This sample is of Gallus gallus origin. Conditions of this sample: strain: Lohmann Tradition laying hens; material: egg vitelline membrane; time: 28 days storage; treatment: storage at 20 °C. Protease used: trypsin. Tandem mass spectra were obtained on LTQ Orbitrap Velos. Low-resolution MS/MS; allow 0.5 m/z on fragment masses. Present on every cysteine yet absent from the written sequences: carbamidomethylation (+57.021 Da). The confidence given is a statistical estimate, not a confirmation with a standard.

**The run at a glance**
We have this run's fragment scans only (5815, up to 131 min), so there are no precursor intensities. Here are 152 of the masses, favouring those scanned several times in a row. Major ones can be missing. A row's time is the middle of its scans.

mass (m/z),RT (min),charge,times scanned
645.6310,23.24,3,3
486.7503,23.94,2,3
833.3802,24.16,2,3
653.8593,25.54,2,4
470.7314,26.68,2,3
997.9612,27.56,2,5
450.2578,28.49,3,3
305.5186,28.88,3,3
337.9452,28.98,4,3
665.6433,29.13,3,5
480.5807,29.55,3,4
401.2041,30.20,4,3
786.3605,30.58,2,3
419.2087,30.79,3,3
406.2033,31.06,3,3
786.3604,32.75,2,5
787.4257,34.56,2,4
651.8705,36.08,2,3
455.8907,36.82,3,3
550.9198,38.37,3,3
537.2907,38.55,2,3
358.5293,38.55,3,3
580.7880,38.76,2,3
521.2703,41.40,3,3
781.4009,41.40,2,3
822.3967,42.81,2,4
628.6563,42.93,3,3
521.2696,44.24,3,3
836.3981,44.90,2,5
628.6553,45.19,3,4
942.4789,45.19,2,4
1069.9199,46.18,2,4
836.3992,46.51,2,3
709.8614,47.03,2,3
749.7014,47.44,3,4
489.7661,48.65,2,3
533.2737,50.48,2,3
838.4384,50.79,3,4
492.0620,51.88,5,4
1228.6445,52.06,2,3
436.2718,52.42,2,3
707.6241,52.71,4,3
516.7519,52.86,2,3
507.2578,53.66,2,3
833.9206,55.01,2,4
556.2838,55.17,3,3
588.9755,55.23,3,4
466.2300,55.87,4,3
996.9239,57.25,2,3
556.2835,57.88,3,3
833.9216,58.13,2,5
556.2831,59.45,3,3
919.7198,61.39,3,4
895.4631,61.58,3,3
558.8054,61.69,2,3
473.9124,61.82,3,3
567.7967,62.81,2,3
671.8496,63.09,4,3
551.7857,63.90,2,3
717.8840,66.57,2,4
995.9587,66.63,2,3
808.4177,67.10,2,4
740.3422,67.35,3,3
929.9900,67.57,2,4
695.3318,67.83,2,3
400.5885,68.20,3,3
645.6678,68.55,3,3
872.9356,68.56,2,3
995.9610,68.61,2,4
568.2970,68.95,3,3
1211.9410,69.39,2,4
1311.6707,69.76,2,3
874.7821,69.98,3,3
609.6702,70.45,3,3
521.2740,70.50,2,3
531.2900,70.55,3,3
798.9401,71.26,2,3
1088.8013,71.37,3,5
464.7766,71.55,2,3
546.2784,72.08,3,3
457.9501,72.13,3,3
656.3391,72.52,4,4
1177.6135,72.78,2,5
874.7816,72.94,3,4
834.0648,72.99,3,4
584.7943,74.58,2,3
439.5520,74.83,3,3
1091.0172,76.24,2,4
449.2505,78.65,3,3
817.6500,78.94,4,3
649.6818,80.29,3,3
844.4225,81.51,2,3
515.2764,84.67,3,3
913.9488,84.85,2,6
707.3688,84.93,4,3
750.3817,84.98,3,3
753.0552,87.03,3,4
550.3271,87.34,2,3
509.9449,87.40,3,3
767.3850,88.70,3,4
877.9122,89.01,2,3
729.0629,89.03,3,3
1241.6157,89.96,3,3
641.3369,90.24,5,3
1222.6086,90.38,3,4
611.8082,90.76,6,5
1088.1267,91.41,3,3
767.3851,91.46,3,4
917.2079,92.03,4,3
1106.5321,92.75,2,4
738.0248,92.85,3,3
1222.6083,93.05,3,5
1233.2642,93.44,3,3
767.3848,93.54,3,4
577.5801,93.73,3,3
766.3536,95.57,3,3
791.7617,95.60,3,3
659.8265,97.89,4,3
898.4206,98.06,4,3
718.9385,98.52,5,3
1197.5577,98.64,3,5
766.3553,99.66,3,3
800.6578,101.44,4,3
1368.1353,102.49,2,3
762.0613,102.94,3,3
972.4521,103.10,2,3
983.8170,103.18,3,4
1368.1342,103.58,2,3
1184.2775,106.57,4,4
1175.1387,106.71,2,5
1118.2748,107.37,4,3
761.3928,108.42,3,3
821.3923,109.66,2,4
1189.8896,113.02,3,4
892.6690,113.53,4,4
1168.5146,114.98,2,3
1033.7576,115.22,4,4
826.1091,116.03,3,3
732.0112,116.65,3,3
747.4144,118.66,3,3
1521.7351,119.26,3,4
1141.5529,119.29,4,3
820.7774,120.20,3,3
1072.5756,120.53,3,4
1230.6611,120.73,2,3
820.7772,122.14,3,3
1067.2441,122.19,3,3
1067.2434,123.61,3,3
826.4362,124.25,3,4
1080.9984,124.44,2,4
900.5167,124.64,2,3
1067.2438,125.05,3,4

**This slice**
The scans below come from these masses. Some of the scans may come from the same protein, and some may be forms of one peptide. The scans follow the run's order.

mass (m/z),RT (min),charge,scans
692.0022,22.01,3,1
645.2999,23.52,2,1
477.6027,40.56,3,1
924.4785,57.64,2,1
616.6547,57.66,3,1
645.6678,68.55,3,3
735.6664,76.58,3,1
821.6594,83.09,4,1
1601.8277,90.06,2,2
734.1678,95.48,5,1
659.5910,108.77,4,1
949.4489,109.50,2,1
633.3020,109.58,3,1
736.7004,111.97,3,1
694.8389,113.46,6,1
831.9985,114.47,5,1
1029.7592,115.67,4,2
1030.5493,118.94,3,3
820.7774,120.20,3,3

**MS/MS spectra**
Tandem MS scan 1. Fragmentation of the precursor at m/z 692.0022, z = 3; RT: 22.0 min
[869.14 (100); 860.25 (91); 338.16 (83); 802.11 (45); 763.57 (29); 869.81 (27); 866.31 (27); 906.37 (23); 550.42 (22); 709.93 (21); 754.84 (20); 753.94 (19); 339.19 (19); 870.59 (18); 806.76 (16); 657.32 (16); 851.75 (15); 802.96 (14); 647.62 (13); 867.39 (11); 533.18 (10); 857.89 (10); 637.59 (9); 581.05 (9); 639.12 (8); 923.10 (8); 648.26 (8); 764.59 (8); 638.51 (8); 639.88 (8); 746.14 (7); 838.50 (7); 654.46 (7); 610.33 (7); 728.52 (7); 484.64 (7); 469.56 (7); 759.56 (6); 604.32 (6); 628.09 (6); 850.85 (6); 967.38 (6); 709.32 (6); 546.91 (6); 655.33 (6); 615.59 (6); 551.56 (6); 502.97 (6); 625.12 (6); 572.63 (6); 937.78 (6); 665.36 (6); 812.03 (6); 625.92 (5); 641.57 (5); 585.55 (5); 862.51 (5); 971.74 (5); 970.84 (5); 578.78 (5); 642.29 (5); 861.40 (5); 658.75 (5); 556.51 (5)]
Peak annotations: 338.16 y2 +YR, 550.42 y4 +PD, 665.36 y5 +D, 802.11 y14++, 866.31 y15++ +Q, 657.32 b6, 869.14 b16++, 648.26 y5-NH3, 753.94 b14-H2O++, 860.25 b16-H2O++, 551.56 y4 isotope
Top hit: ETLQGQGHSTITRDPDYR (confidence 90%)
Protein: Long intergenic non-protein coding RNA 954 (LINC00954, A0A8V0XAA5)

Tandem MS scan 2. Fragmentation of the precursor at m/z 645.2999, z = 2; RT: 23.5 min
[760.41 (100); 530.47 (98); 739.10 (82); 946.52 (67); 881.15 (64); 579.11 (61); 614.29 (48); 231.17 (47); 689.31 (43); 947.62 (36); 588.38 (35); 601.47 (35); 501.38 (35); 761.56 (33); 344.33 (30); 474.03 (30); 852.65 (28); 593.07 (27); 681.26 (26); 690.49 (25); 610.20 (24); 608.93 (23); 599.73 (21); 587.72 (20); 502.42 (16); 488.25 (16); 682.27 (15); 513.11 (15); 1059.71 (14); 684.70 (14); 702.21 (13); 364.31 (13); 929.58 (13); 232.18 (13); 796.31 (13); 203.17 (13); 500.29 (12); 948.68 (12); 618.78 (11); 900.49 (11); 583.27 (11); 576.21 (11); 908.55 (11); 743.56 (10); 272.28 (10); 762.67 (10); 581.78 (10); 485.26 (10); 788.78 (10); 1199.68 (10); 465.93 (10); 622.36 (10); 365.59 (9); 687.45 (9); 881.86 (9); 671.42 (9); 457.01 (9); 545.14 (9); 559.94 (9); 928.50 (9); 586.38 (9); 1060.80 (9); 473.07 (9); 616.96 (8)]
Peak annotations: 364.31 y3 +GCK, 501.38 y4 +H, 588.38 y5 +S, 689.31 y6 +T, 760.41 y7 +A, 946.52 y8 +W, 474.03 y8++, 1059.71 y9 +I, 231.17 b2 +TQ(deam), 344.33 b3 +I, 601.47 b5 +WA, 671.42 y6-H2O, 928.50 y8-H2O, 908.55 b8-H2O, 203.17 a2, 530.47 b4 or y9++, 690.49 y6 isotope, 761.56 y7 isotope, 947.62 y8 isotope, 1060.80 y9 isotope
Top hit: TQ(deam)IWATSHGCK (confidence 98%)
Protein: Ovodefensin A2 (OvoDA1-2, A0A8V0Y3V9)

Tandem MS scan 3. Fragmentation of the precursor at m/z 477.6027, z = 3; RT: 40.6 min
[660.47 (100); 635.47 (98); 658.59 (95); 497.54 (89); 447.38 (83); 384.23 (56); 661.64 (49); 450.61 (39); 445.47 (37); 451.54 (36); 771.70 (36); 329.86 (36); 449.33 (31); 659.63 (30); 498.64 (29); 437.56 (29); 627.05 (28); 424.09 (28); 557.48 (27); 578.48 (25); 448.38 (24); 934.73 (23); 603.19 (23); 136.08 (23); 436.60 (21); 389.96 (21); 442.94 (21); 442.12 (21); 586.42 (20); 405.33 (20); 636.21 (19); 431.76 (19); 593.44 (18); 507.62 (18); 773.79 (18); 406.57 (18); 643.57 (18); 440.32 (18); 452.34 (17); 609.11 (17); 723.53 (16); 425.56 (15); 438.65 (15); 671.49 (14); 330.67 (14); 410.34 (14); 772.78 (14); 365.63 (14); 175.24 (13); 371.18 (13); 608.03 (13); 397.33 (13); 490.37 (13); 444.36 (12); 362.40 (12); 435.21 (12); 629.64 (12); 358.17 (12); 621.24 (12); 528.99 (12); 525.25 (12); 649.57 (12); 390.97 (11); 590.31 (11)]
Peak annotations: 397.33 y3 +HLK, 557.48 y4 +C, 658.59 y5 +T, 329.86 y5++, 771.70 y6 +I, 934.73 y7 +Y, 384.23 b3 +RNL, 497.54 b4 +I, 660.47 b5 +Y, 773.79 b6 +I, 586.42 b9++ +TCH, 498.64 b4 isotope, 659.63 y5 isotope, 661.64 b5 isotope, 772.78 y6 isotope
Top hit: RNLIYITCHLK (confidence 99%)
Protein: Zona pellucida sperm-binding protein 3 (ZP3, P79762)

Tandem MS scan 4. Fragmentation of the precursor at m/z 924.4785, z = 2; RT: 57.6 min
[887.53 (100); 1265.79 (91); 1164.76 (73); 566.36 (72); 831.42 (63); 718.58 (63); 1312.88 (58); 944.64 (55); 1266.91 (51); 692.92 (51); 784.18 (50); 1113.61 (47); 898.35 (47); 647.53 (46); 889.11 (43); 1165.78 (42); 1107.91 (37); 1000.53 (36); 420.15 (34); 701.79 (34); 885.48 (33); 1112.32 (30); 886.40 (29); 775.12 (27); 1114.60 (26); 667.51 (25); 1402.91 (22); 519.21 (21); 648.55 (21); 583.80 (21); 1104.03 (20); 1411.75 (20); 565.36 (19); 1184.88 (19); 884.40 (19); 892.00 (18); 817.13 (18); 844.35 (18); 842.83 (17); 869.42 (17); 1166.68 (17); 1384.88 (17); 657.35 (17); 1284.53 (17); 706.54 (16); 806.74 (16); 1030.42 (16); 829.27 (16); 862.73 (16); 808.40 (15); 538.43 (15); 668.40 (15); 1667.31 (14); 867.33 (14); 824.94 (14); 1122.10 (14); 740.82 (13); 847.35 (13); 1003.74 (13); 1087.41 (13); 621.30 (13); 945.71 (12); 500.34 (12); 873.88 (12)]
Peak annotations: 420.15 y4, 519.21 y5 +V, 647.53 y6 +Q, 718.58 y7 +A, 831.42 y8 +L, 944.64 y9 +L, 1107.91 y10 +Y, 1164.76 y11 +G, 1265.79 y12 +T, 1402.91 y13 +H, 701.79 y13++, 817.13 y15++ +TE, 1384.88 y13-H2O, 565.36 b5-H2O, 667.51 b6-NH3, 1411.75 b13-NH3, 648.55 y6 isotope, 945.71 y9 isotope, 1165.78 y11 isotope, 1266.91 y12 isotope
Top hit: QSTEHTGYLLAQVSSVK (confidence 99%)
Protein: Ovocalyxin-32 (Q90YI1)

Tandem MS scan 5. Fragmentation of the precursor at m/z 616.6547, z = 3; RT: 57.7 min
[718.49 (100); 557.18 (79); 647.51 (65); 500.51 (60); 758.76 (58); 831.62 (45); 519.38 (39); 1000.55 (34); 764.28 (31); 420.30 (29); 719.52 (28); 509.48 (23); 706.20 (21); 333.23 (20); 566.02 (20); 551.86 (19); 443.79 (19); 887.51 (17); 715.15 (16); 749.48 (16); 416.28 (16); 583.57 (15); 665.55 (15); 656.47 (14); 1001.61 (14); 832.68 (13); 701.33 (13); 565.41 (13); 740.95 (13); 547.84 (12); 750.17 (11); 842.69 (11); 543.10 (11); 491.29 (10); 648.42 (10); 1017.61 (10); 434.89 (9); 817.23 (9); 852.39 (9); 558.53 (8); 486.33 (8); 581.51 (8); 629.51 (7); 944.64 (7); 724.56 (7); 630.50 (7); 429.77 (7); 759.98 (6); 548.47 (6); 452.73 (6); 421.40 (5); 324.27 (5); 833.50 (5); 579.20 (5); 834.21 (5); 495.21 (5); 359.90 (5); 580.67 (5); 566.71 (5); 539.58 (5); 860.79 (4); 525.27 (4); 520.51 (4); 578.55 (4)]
The same neutral mass as scan 4, at another charge and at about the same time. Recurring here: scan 4's y4, y5, y6, y7, y8, y9 and y15++.
Peak annotations: 333.23 y3 +SVK, 420.30 y4 +S, 519.38 y5 +V, 647.51 y6 +Q, 324.27 y6++, 718.49 y7 +A, 359.90 y7++, 831.62 y8 +L, 416.28 y8++, 944.64 y9 +L, 817.23 y15++, 860.79 y16++ +S, 452.73 b8++, 1017.61 b9 +L, 509.48 b9++, 566.02 b10++ +L, 665.55 b12++ +AQ, 715.15 b13++ +V, 758.76 b14++ +S, 629.51 y6-H2O, 443.79 b8-H2O++, 500.51 b9-H2O++, 749.48 b14-H2O++, 842.69 b16-H2O++, 656.47 b12-H2O++ or a6, 421.40 y4 isotope, 520.51 y5 isotope, 648.42 y6 isotope, 719.52 y7 isotope, 832.68 y8 isotope
Top hit: QSTEHTGYLLAQVSSVK (confidence 99%)
Protein: Ovocalyxin-32 (Q90YI1)

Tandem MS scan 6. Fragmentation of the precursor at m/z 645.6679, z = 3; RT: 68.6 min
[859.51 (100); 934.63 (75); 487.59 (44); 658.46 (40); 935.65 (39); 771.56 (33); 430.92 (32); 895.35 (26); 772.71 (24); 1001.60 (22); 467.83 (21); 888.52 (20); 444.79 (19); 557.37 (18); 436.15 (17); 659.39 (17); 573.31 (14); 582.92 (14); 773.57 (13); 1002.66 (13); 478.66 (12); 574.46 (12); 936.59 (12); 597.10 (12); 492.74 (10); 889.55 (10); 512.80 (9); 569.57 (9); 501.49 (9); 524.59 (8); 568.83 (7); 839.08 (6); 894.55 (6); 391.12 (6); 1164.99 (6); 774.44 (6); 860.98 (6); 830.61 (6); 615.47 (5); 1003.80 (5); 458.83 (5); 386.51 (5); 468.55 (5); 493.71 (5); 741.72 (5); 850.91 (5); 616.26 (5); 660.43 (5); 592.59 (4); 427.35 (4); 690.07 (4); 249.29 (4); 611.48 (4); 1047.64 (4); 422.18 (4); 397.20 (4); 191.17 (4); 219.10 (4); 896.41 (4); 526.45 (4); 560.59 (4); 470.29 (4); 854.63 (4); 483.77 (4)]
Compared with scan 3, this peptide measures about 504.20 Da heavier. Shared peaks include scan 3's y3, y4, y5, y6 and y7. Shifted by that mass: scan 3's b3 to 888.52 (b8 here), b4 to 1001.60 (b9 here).
Peak annotations: 397.20 y3 +HLK, 557.37 y4 +C, 658.46 y5 +T, 771.56 y6 +I, 934.63 y7 +Y, 467.83 y7++, 1047.64 y8 +I, 524.59 y8++, 830.61 y13++, 573.31 y14+++ +G, 894.55 y15++ +A, 219.10 b2 +FA, 391.12 b4 +GD, 888.52 b8, 444.79 b8++, 1001.60 b9 +I, 501.49 b9++, 582.92 b10++ +Y, 690.07 b12++ +IT, 895.35 b15++ +CHL, 191.17 a2, 597.10 b15+++ or y15+++, 659.39 y5 isotope, 889.55 b8 isotope, 935.65 y7 isotope, 1002.66 b9 isotope
Top hit: FAGDNRNLIYITCHLK (confidence 99%)
Protein: Zona pellucida sperm-binding protein 3 (ZP3, P79762)

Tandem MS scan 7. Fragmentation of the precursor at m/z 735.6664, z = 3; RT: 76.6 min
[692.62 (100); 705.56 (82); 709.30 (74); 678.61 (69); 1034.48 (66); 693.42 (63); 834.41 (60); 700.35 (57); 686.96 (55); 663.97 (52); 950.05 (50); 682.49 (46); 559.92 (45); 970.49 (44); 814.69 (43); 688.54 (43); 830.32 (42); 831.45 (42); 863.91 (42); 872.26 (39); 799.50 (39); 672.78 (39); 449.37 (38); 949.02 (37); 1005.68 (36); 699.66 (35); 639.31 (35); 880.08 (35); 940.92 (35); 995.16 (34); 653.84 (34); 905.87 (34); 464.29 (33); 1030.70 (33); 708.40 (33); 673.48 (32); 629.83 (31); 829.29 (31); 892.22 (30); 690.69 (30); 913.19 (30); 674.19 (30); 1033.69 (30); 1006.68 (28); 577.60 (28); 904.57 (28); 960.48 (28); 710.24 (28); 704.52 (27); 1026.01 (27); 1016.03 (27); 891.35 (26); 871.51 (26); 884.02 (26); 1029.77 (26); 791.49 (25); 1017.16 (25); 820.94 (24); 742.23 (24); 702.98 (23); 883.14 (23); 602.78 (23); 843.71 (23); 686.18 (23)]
Peak annotations: no ion series assigned
Top hit: unassigned

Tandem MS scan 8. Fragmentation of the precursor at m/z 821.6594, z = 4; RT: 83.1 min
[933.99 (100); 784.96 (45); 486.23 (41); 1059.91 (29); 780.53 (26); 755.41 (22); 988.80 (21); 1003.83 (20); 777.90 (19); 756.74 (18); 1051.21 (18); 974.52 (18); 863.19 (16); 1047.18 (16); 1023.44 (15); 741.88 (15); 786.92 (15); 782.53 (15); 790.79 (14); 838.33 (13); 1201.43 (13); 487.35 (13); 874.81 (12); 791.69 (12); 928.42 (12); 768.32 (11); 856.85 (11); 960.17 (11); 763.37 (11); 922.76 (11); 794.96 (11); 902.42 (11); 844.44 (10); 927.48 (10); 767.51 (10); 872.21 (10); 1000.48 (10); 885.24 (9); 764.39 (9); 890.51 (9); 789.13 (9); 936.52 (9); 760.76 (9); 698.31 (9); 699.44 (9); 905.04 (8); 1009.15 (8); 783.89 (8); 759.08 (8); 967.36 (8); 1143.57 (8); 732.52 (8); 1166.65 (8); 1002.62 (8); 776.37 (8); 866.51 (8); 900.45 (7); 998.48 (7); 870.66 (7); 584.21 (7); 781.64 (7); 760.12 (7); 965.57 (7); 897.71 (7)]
Peak annotations: 486.23 y4, 698.31 y6 +PD, 755.41 y7 +G, 998.48 y9 +DQ, 1166.65 y11 +PA, 776.37 b7, 1002.62 b9 +LI, 1009.15 b17++, 1143.57 b20++ +TPA, 1201.43 b21++ +D, 866.51 y8-NH3, 1003.83 y18++ or y26+++, 1059.91 b18++ or y19++, 487.35 y4 isotope
Top hit: FAGDNRN(deam)LIYITCHLKVTPADQGPDPQNK (confidence 45%); alternatively FAGDN(deam)RNLIYITCHLKVTPADQGPDPQNK (confidence 40%)
Protein: Zona pellucida sperm-binding protein 3 (ZP3, P79762)

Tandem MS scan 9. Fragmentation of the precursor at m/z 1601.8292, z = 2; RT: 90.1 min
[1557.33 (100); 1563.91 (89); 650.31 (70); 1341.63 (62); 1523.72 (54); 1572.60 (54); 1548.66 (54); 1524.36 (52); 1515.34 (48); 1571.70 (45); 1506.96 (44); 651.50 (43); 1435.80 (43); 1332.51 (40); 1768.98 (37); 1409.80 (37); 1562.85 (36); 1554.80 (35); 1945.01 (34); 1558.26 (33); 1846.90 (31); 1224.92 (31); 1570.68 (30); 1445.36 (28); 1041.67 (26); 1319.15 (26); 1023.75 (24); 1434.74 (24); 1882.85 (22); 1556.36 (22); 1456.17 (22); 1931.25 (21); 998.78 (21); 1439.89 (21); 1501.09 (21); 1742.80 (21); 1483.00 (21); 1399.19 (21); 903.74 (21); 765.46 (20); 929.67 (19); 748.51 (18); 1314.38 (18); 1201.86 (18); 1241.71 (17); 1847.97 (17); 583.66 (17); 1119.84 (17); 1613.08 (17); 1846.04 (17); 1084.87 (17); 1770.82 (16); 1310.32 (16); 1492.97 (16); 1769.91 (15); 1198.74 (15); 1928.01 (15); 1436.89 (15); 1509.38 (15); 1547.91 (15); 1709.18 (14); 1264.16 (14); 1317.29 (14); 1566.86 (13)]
Peak annotations: 650.31 y6, 765.46 y7 +D, 1768.98 y16, 1434.74 b14, 1846.04 b18, 1945.01 b19 +V, 1023.75 b20++ +T, 1435.80 b27++, 748.51 y7-NH3, 1041.67 y9-NH3, 1241.71 y11-NH3, 1439.89 y13-NH3, 1928.01 b19-NH3, 1769.91 y16 isotope
Top hit: AVAGSHPVAVQCQEAQLVVTVHRDLFGTGR (confidence 60%)
Protein: Zona pellucida sperm-binding protein 3 (ZP3, P79762), if the peptide is right

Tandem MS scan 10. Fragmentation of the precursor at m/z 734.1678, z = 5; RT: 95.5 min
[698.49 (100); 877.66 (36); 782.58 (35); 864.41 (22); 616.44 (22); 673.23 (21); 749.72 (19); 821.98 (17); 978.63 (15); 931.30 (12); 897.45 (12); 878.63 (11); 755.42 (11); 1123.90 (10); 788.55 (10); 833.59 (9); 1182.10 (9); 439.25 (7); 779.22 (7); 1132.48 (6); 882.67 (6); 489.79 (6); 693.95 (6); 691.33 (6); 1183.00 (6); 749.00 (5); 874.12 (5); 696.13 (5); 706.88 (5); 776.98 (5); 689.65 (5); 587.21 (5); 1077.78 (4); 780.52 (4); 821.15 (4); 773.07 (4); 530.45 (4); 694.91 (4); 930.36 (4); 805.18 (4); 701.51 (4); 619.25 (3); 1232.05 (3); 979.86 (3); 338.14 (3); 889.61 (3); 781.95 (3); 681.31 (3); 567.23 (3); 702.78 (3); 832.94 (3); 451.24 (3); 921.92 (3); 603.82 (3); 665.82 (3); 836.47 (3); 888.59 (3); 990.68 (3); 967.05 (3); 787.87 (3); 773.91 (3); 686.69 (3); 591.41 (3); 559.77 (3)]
Peak annotations: 338.14 y2 +YR, 451.24 y3 +I, 780.52 y6 +DTL, 877.66 y7 +P, 978.63 y8 +T, 1077.78 y9 +V, 681.31 b7, 1132.48 b22++, 755.42 b22+++, 1182.10 b23++ +V, 788.55 b23+++, 864.41 b25+++ +VQ, 897.45 b26+++ +V, 1123.90 b22-H2O++ or b22-NH3++, 878.63 y7 isotope
Top hit: HSSLNAAHN(deam)TVTFAAGLHECGSVVQVTPDTLIYR (confidence 40%); alternatively HSSLNAAHNTVTFAAGLHECGSVVQVTPDTLIYR isolated at M+1 (confidence 35%); alternatively HSSLN(deam)AAHNTVTFAAGLHECGSVVQVTPDTLIYR (confidence 5%)
Protein: Zona pellucida sperm-binding protein 3 (ZP3, P79762)

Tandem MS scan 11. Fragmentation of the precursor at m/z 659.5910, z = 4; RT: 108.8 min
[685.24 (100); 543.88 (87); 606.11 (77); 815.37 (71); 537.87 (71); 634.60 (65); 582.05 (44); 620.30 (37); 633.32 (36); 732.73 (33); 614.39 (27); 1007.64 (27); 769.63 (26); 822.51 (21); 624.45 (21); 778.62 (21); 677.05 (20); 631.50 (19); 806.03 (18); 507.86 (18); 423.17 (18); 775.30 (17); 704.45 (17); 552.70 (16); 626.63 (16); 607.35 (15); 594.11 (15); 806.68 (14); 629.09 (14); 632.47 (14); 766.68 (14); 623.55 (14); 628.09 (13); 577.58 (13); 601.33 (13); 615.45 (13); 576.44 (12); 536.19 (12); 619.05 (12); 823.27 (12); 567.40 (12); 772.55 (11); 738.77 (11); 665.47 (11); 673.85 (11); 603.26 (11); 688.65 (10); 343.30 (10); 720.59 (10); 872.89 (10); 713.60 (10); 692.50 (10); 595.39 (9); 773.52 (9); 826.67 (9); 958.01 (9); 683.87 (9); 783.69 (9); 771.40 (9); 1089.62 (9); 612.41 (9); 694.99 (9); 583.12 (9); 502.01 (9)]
Peak annotations: 606.11 y11++, 634.60 y12++ +G, 766.68 y14++ +YT, 815.37 y15++ +P, 543.88 y15+++, 872.89 y16++ +D, 582.05 y16+++, 620.30 y17+++ +N, 423.17 b3 +FFQ, 665.47 b5 +LE, 778.62 b6 +I, 1007.64 b8 +ND, 713.60 b12++, 685.24 y13++ or b11++
Top hit: FFQLEINDPYTGPVPLDDKLASR (confidence 99%)
Protein: Long intergenic non-protein coding RNA 954 (LINC00954, A0A8V0XAA5)

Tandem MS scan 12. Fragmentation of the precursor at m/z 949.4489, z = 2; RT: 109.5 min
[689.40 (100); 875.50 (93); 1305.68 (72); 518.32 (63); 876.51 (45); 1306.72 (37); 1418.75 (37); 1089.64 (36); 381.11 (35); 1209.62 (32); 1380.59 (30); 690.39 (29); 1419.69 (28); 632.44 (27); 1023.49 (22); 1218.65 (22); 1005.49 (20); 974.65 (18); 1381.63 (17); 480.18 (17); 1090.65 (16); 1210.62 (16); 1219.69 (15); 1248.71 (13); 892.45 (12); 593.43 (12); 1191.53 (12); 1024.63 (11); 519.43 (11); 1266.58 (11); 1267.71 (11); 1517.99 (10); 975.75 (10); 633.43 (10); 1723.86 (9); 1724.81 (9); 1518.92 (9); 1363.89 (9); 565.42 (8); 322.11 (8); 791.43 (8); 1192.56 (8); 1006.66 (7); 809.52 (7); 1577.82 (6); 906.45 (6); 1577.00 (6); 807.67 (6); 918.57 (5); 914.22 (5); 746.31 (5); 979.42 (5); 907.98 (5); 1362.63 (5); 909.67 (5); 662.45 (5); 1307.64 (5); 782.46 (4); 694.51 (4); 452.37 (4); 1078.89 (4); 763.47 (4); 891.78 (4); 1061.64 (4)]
Peak annotations: 322.11 y2 +FR, 518.32 y4 +PV, 632.44 y5 +N, 689.40 y6 +G, 875.50 y7 +W, 974.65 y8 +V, 1089.64 y9 +D, 1218.65 y10 +E, 1305.68 y11 +S, 1418.75 y12 +L, 1517.99 y13 +V, 381.11 b3 +CGY, 480.18 b4 +V, 593.43 b5 +L, 809.52 b7 +SE, 1023.49 b9 +DV, 1209.62 b10 +W, 1266.58 b11 +G, 1380.59 b12 +N, 1723.86 b15 +PVF, 662.45 b6-H2O, 791.43 b7-H2O, 906.45 b8-H2O, 1005.49 b9-H2O, 1191.53 b10-H2O, 1248.71 b11-H2O, 1362.63 b12-H2O, 452.37 a4, 565.42 a5, 519.43 y4 isotope, 633.43 y5 isotope, 690.39 y6 isotope, 876.51 y7 isotope, 975.75 y8 isotope, 1006.66 b9-H2O isotope, 1024.63 b9 isotope, 1090.65 y9 isotope, 1210.62 b10 isotope, 1219.69 y10 isotope, 1267.71 b11 isotope, 1306.72 y11 isotope, 1381.63 b12 isotope, 1419.69 y12 isotope, 1518.92 y13 isotope, 1724.81 b15 isotope
Top hit: CGYVLSEDVWGNPVFR (confidence 99%)
Protein: Long intergenic non-protein coding RNA 954 (LINC00954, A0A8V0XAA5)

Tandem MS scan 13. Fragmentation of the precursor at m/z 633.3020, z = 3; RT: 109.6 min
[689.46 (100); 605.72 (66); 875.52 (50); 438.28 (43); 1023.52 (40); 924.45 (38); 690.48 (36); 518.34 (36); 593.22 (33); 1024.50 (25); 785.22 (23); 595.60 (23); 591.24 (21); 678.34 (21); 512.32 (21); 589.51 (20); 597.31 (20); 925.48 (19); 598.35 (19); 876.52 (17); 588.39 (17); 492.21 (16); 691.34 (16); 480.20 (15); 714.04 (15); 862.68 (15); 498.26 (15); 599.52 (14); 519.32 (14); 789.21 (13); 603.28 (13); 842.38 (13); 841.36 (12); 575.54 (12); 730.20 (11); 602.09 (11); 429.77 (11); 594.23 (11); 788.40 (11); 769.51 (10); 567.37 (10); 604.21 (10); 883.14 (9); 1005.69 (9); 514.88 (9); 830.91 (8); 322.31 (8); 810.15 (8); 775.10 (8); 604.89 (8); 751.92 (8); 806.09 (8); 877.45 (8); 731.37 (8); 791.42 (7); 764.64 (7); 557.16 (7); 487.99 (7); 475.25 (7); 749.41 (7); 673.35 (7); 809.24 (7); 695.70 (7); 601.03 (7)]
The same neutral mass as scan 12, at another charge and at about the same time. Shared peaks include that scan's b4, b5, b9, y2, y4, y6 and y7.
Peak annotations: 322.31 y2 +FR, 518.34 y4 +PV, 689.46 y6 +GN, 875.52 y7 +W, 438.28 y7++, 487.99 y8++ +V, 480.20 b4, 593.22 b5 +L, 924.45 b8 +SED, 1023.52 b9 +V, 512.32 b9++, 605.72 b10++ +W, 789.21 b14++, 862.68 b15++ +F, 601.03 y10-H2O++, 791.42 b7-H2O, 519.32 y4 isotope, 594.23 b5 isotope, 690.48 y6 isotope, 876.52 y7 isotope, 925.48 b8 isotope, 1024.50 b9 isotope
Top hit: CGYVLSEDVWGNPVFR (confidence 99%)
Protein: Long intergenic non-protein coding RNA 954 (LINC00954, A0A8V0XAA5)

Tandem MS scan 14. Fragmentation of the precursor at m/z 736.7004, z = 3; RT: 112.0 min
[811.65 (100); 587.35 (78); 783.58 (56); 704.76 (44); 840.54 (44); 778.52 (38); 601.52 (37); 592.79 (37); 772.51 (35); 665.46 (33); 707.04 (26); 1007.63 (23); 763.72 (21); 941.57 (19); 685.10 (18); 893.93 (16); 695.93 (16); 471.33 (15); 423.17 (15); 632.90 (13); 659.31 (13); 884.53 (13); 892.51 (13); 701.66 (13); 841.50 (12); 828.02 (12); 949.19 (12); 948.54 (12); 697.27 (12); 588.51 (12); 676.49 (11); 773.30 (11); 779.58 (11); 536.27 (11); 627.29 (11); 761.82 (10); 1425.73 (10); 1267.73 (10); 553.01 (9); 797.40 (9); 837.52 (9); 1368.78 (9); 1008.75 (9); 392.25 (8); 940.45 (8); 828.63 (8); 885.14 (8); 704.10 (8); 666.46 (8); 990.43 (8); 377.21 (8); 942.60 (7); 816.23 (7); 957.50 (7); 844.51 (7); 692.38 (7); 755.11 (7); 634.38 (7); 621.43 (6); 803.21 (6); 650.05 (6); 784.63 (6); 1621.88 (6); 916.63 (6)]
Compared with scan 11, this peptide measures about 427.26 Da lighter. Shared peaks include that scan's b3, b5, b6 and b8. Shifted by that mass, divided by the ion's charge: that scan's y11++ to 392.25 (y7++ here), y15++ to 601.52 (y11++ here), y16++ to 659.31 (y12++ here).
Peak annotations: 377.21 y3 +DDK, 587.35 y5 +PL, 783.58 y7 +PV, 392.25 y7++, 840.54 y8 +G, 941.57 y9 +T, 471.33 y9++, 601.52 y11++ +PY, 659.31 y12++ +D, 772.51 y14++ +IN, 893.93 y16++ +LE, 957.50 y17++ +Q, 423.17 b3 +FFQ, 536.27 b4 +L, 665.46 b5 +E, 778.52 b6 +I, 892.51 b7 +N, 1007.63 b8 +D, 1267.73 b10 +PY, 634.38 b10++, 1368.78 b11 +T, 685.10 b11++, 1425.73 b12 +G, 761.82 b13++ +P, 1621.88 b14 +V, 811.65 b14++, 916.63 b16++ +PL, 650.05 y12-H2O++, 707.04 y13-H2O++, 828.02 y15-H2O++, 884.53 y16-H2O++, 948.54 y17-H2O++, 704.76 b12-H2O++, 553.01 y10++ or b9++, 588.51 y5 isotope, 666.46 b5 isotope, 779.58 b6 isotope, 784.63 y7 isotope, 841.50 y8 isotope, 942.60 y9 isotope, 1008.75 b8 isotope
Top hit: FFQLEINDPYTGPVPLDDK (confidence 99%)
Protein: Long intergenic non-protein coding RNA 954 (LINC00954, A0A8V0XAA5)

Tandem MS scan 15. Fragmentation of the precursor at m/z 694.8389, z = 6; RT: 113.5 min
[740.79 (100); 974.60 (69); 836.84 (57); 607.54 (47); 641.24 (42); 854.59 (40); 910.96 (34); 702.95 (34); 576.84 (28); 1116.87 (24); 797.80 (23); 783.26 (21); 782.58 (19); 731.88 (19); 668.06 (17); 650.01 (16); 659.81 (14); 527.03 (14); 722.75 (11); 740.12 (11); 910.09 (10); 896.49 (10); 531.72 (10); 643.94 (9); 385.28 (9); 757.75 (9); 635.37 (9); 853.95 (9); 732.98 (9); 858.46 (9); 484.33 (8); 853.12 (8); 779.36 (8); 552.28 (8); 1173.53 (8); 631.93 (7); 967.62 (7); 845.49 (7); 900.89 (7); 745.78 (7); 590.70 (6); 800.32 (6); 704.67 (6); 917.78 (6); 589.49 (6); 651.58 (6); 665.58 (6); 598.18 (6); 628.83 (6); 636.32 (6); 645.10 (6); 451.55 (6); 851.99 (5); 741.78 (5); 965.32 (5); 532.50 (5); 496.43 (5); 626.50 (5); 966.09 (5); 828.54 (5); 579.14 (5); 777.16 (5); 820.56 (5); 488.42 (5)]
Peak annotations: 385.28 y3 +PLR, 484.33 y4 +V, 527.03 y9++, 641.24 y11++ +EV, 853.95 y15++, 910.96 y16++ +L, 635.37 b10++, 757.75 b12++ +PF, 836.84 b14++ +TG, 910.09 b15++ +F, 1116.87 b19++
Top hit: LM(ox)SDDW(diox)STERPFTGFQLGDILNIQAEVSTENHVPLR (confidence 30%)
Protein: Zona pellucida sperm-binding protein 3 (ZP3, P79762), if the peptide is right

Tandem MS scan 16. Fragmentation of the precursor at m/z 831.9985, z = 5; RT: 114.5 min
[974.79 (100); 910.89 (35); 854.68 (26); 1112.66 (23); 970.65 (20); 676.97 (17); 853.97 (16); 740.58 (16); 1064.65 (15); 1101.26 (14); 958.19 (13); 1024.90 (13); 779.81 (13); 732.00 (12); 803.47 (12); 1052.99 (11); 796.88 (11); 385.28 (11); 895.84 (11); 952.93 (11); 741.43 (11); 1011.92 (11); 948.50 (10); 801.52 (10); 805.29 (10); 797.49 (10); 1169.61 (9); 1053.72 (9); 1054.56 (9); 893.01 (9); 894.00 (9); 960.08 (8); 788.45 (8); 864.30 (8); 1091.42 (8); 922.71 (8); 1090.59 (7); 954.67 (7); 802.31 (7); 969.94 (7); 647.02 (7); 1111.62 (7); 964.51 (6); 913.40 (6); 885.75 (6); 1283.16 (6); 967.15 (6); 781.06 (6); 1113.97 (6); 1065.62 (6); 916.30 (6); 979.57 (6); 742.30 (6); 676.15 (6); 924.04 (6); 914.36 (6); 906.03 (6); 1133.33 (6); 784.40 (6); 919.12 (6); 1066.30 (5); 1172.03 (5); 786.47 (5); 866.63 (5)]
Peak annotations: 385.28 y3 +PLR, 864.30 y7, 796.88 y14++, 853.97 y15++ +N, 910.89 y16++ +L, 967.15 y17++ +I, 1024.90 y18++ +D, 1052.99 y19++ +G, 906.03 b15++, 969.94 b16++ +Q, 1112.66 b19++ +LGD, 948.50 y8-NH3
Top hit: LM(ox)SDDWSTERPFTGFQLGDILNIQAEVSTENHVPLR + an aluminium ion in place of three protons (+23.958 Da) (site open) (confidence 40%)
Protein: Zona pellucida sperm-binding protein 3 (ZP3, P79762), if the peptide is right

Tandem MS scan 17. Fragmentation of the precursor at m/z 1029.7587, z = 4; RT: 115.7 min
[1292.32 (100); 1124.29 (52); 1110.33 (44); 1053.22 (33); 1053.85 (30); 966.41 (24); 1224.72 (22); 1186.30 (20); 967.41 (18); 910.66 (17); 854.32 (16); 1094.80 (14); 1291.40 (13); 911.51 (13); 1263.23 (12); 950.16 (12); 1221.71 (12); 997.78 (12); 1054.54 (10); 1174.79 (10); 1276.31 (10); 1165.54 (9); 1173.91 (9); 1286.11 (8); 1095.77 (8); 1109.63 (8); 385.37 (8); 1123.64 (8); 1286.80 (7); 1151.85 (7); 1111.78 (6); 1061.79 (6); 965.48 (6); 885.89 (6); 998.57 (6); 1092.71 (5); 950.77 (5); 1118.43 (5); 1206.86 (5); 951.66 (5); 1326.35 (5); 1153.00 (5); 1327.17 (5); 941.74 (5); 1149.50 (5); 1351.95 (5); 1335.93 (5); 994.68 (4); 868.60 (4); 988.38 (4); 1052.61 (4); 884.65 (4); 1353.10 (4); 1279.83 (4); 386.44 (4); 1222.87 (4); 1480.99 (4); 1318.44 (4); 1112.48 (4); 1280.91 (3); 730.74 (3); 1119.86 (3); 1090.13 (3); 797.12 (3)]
Peak annotations: 385.37 y3 +PLR, 965.48 y8, 1052.61 y9 +S, 797.12 y14++, 854.32 y15++ +N, 910.66 y16++ +L, 1053.22 y19++ +GDI, 1109.63 y20++ +L, 1173.91 y21++ +Q, 1326.35 y24++ +TGF, 1094.80 y29+++, 1291.40 y34+++, 1221.71 b10, 1318.44 b11 +P, 885.89 b15++, 950.16 b16++ +Q, 1092.71 b19++ +LGD, 1222.87 b10 isotope
Top hit: LMSDDWSTERPFTGFQLGDILNIQAEVSTENHVPLR (confidence 99%)
Protein: Zona pellucida sperm-binding protein 3 (ZP3, P79762)

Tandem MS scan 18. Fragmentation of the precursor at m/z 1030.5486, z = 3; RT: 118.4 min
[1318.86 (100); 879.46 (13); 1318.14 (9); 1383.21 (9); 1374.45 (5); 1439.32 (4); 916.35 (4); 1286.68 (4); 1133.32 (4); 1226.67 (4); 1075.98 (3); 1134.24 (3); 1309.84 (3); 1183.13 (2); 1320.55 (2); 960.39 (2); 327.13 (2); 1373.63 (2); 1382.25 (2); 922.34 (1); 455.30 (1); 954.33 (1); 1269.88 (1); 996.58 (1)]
Peak annotations: 1075.98 y19++, 1133.32 y20++ +D, 1183.13 y21++ +V, 1318.14 y24++ +PSS, 879.46 y24+++, 327.13 b3 +NVL, 455.30 b4 +Q, 1286.68 y11-H2O
Top hit: NVLQPSSVDSQTAM(ox)VLVNAIVFKGLWEK (confidence 60%)
Protein: Ovalbumin (SERPINB14, P01012), if the peptide is right

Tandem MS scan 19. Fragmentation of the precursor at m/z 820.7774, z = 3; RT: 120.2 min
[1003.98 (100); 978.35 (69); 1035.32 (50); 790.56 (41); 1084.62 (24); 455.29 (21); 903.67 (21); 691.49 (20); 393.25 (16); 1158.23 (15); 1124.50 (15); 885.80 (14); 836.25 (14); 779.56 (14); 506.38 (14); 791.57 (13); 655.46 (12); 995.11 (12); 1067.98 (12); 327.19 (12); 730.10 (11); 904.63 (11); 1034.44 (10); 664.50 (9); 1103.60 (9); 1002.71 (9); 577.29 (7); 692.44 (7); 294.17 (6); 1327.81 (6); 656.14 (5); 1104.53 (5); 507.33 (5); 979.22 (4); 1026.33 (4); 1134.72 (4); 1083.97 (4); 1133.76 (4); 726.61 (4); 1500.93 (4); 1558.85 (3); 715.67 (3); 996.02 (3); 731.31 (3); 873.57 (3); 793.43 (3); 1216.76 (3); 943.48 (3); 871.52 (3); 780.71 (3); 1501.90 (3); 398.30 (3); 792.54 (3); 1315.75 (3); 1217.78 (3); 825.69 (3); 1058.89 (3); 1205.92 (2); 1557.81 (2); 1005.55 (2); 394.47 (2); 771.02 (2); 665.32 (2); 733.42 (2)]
Peak annotations: 294.17 y2 +FK, 393.25 y3 +V, 506.38 y4 +I, 577.29 y5 +A, 691.49 y6 +N, 790.56 y7 +V, 903.67 y8 +L, 1002.71 y9 +V, 1133.76 y10 +M, 1003.98 y19++, 1067.98 y20++ +Q, 1124.50 y21++ +L, 327.19 b3 +NVL, 455.29 b4 +Q, 1327.81 b13, 664.50 b13++, 730.10 b14++ +M, 1557.81 b15 +V, 779.56 b15++, 836.25 b16++ +L, 885.80 b17++ +V, 978.35 b19++ +NA, 1034.44 b20++ +I, 655.46 b13-H2O++, 507.33 y4 isotope, 692.44 y6 isotope, 791.57 y7 isotope, 904.63 y8 isotope
Top hit: NVLQPSSVDSQTAMVLVNAIVFK (confidence 99%)
Protein: Ovalbumin (SERPINB14, P01012)

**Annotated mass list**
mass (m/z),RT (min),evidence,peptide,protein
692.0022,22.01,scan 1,ETLQGQGHSTITRDPDYR,Long intergenic non-protein coding RNA 954 (A0A8V0XAA5)
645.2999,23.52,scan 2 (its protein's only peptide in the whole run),TQ(deam)IWATSHGCK,OvoDA1-2 (rests on one peptide)
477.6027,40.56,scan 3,RNLIYITCHLK,ZP3
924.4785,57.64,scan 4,QSTEHTGYLLAQVSSVK,Ovocalyxin-32 (Q90YI1)
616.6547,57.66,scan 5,QSTEHTGYLLAQVSSVK,Ovocalyxin-32 (Q90YI1)
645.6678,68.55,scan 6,FAGDNRNLIYITCHLK,ZP3
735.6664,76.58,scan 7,unknown,-
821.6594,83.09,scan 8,FAGDNRN(deam)LIYITCHLKVTPADQGPDPQNK (site uncertain),ZP3
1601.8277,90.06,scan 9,AVAGSHPVAVQCQEAQLVVTVHRDLFGTGR (uncertain),"ZP3, if the peptide is right"
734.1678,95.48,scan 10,HSSLNAAHN(deam)TVTFAAGLHECGSVVQVTPDTLIYR (modification uncertain),ZP3
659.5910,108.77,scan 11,FFQLEINDPYTGPVPLDDKLASR,Long intergenic non-protein coding RNA 954 (A0A8V0XAA5)
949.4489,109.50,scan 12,CGYVLSEDVWGNPVFR,Long intergenic non-protein coding RNA 954 (A0A8V0XAA5)
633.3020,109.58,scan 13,CGYVLSEDVWGNPVFR,Long intergenic non-protein coding RNA 954 (A0A8V0XAA5)
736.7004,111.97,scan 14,FFQLEINDPYTGPVPLDDK,Long intergenic non-protein coding RNA 954 (A0A8V0XAA5)
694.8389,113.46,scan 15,LM(ox)SDDW(diox)STERPFTGFQLGDILNIQAEVSTENHVPLR (only a guess),"ZP3, if the peptide is right"
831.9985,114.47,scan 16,LM(ox)SDDWSTERPFTGFQLGDILNIQAEVSTENHVPLR with an aluminium ion in place of three protons (+23.958 Da); the site is not settled (only a guess),"ZP3, if the peptide is right"
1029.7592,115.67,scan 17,LMSDDWSTERPFTGFQLGDILNIQAEVSTENHVPLR,ZP3
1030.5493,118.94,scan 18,NVLQPSSVDSQTAM(ox)VLVNAIVFKGLWEK (uncertain),"SERPINB14, if the peptide is right"
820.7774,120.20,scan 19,NVLQPSSVDSQTAMVLVNAIVFK,SERPINB14

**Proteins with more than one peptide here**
- Scans 1, 11, 12, 13 and 14: 4 peptides of Long intergenic non-protein coding RNA 954 (LINC00954, A0A8V0XAA5). These scans cover residues 51-89 and 675-692 of its 911 residues.
- Scans 3, 6, 8, 10 and 17: 5 peptides of Zona pellucida sperm-binding protein 3 (ZP3, P79762). These scans cover residues 92-125, 188-223 and 283-311 of its 437 residues. Scans 9, 15 and 16 may belong here too.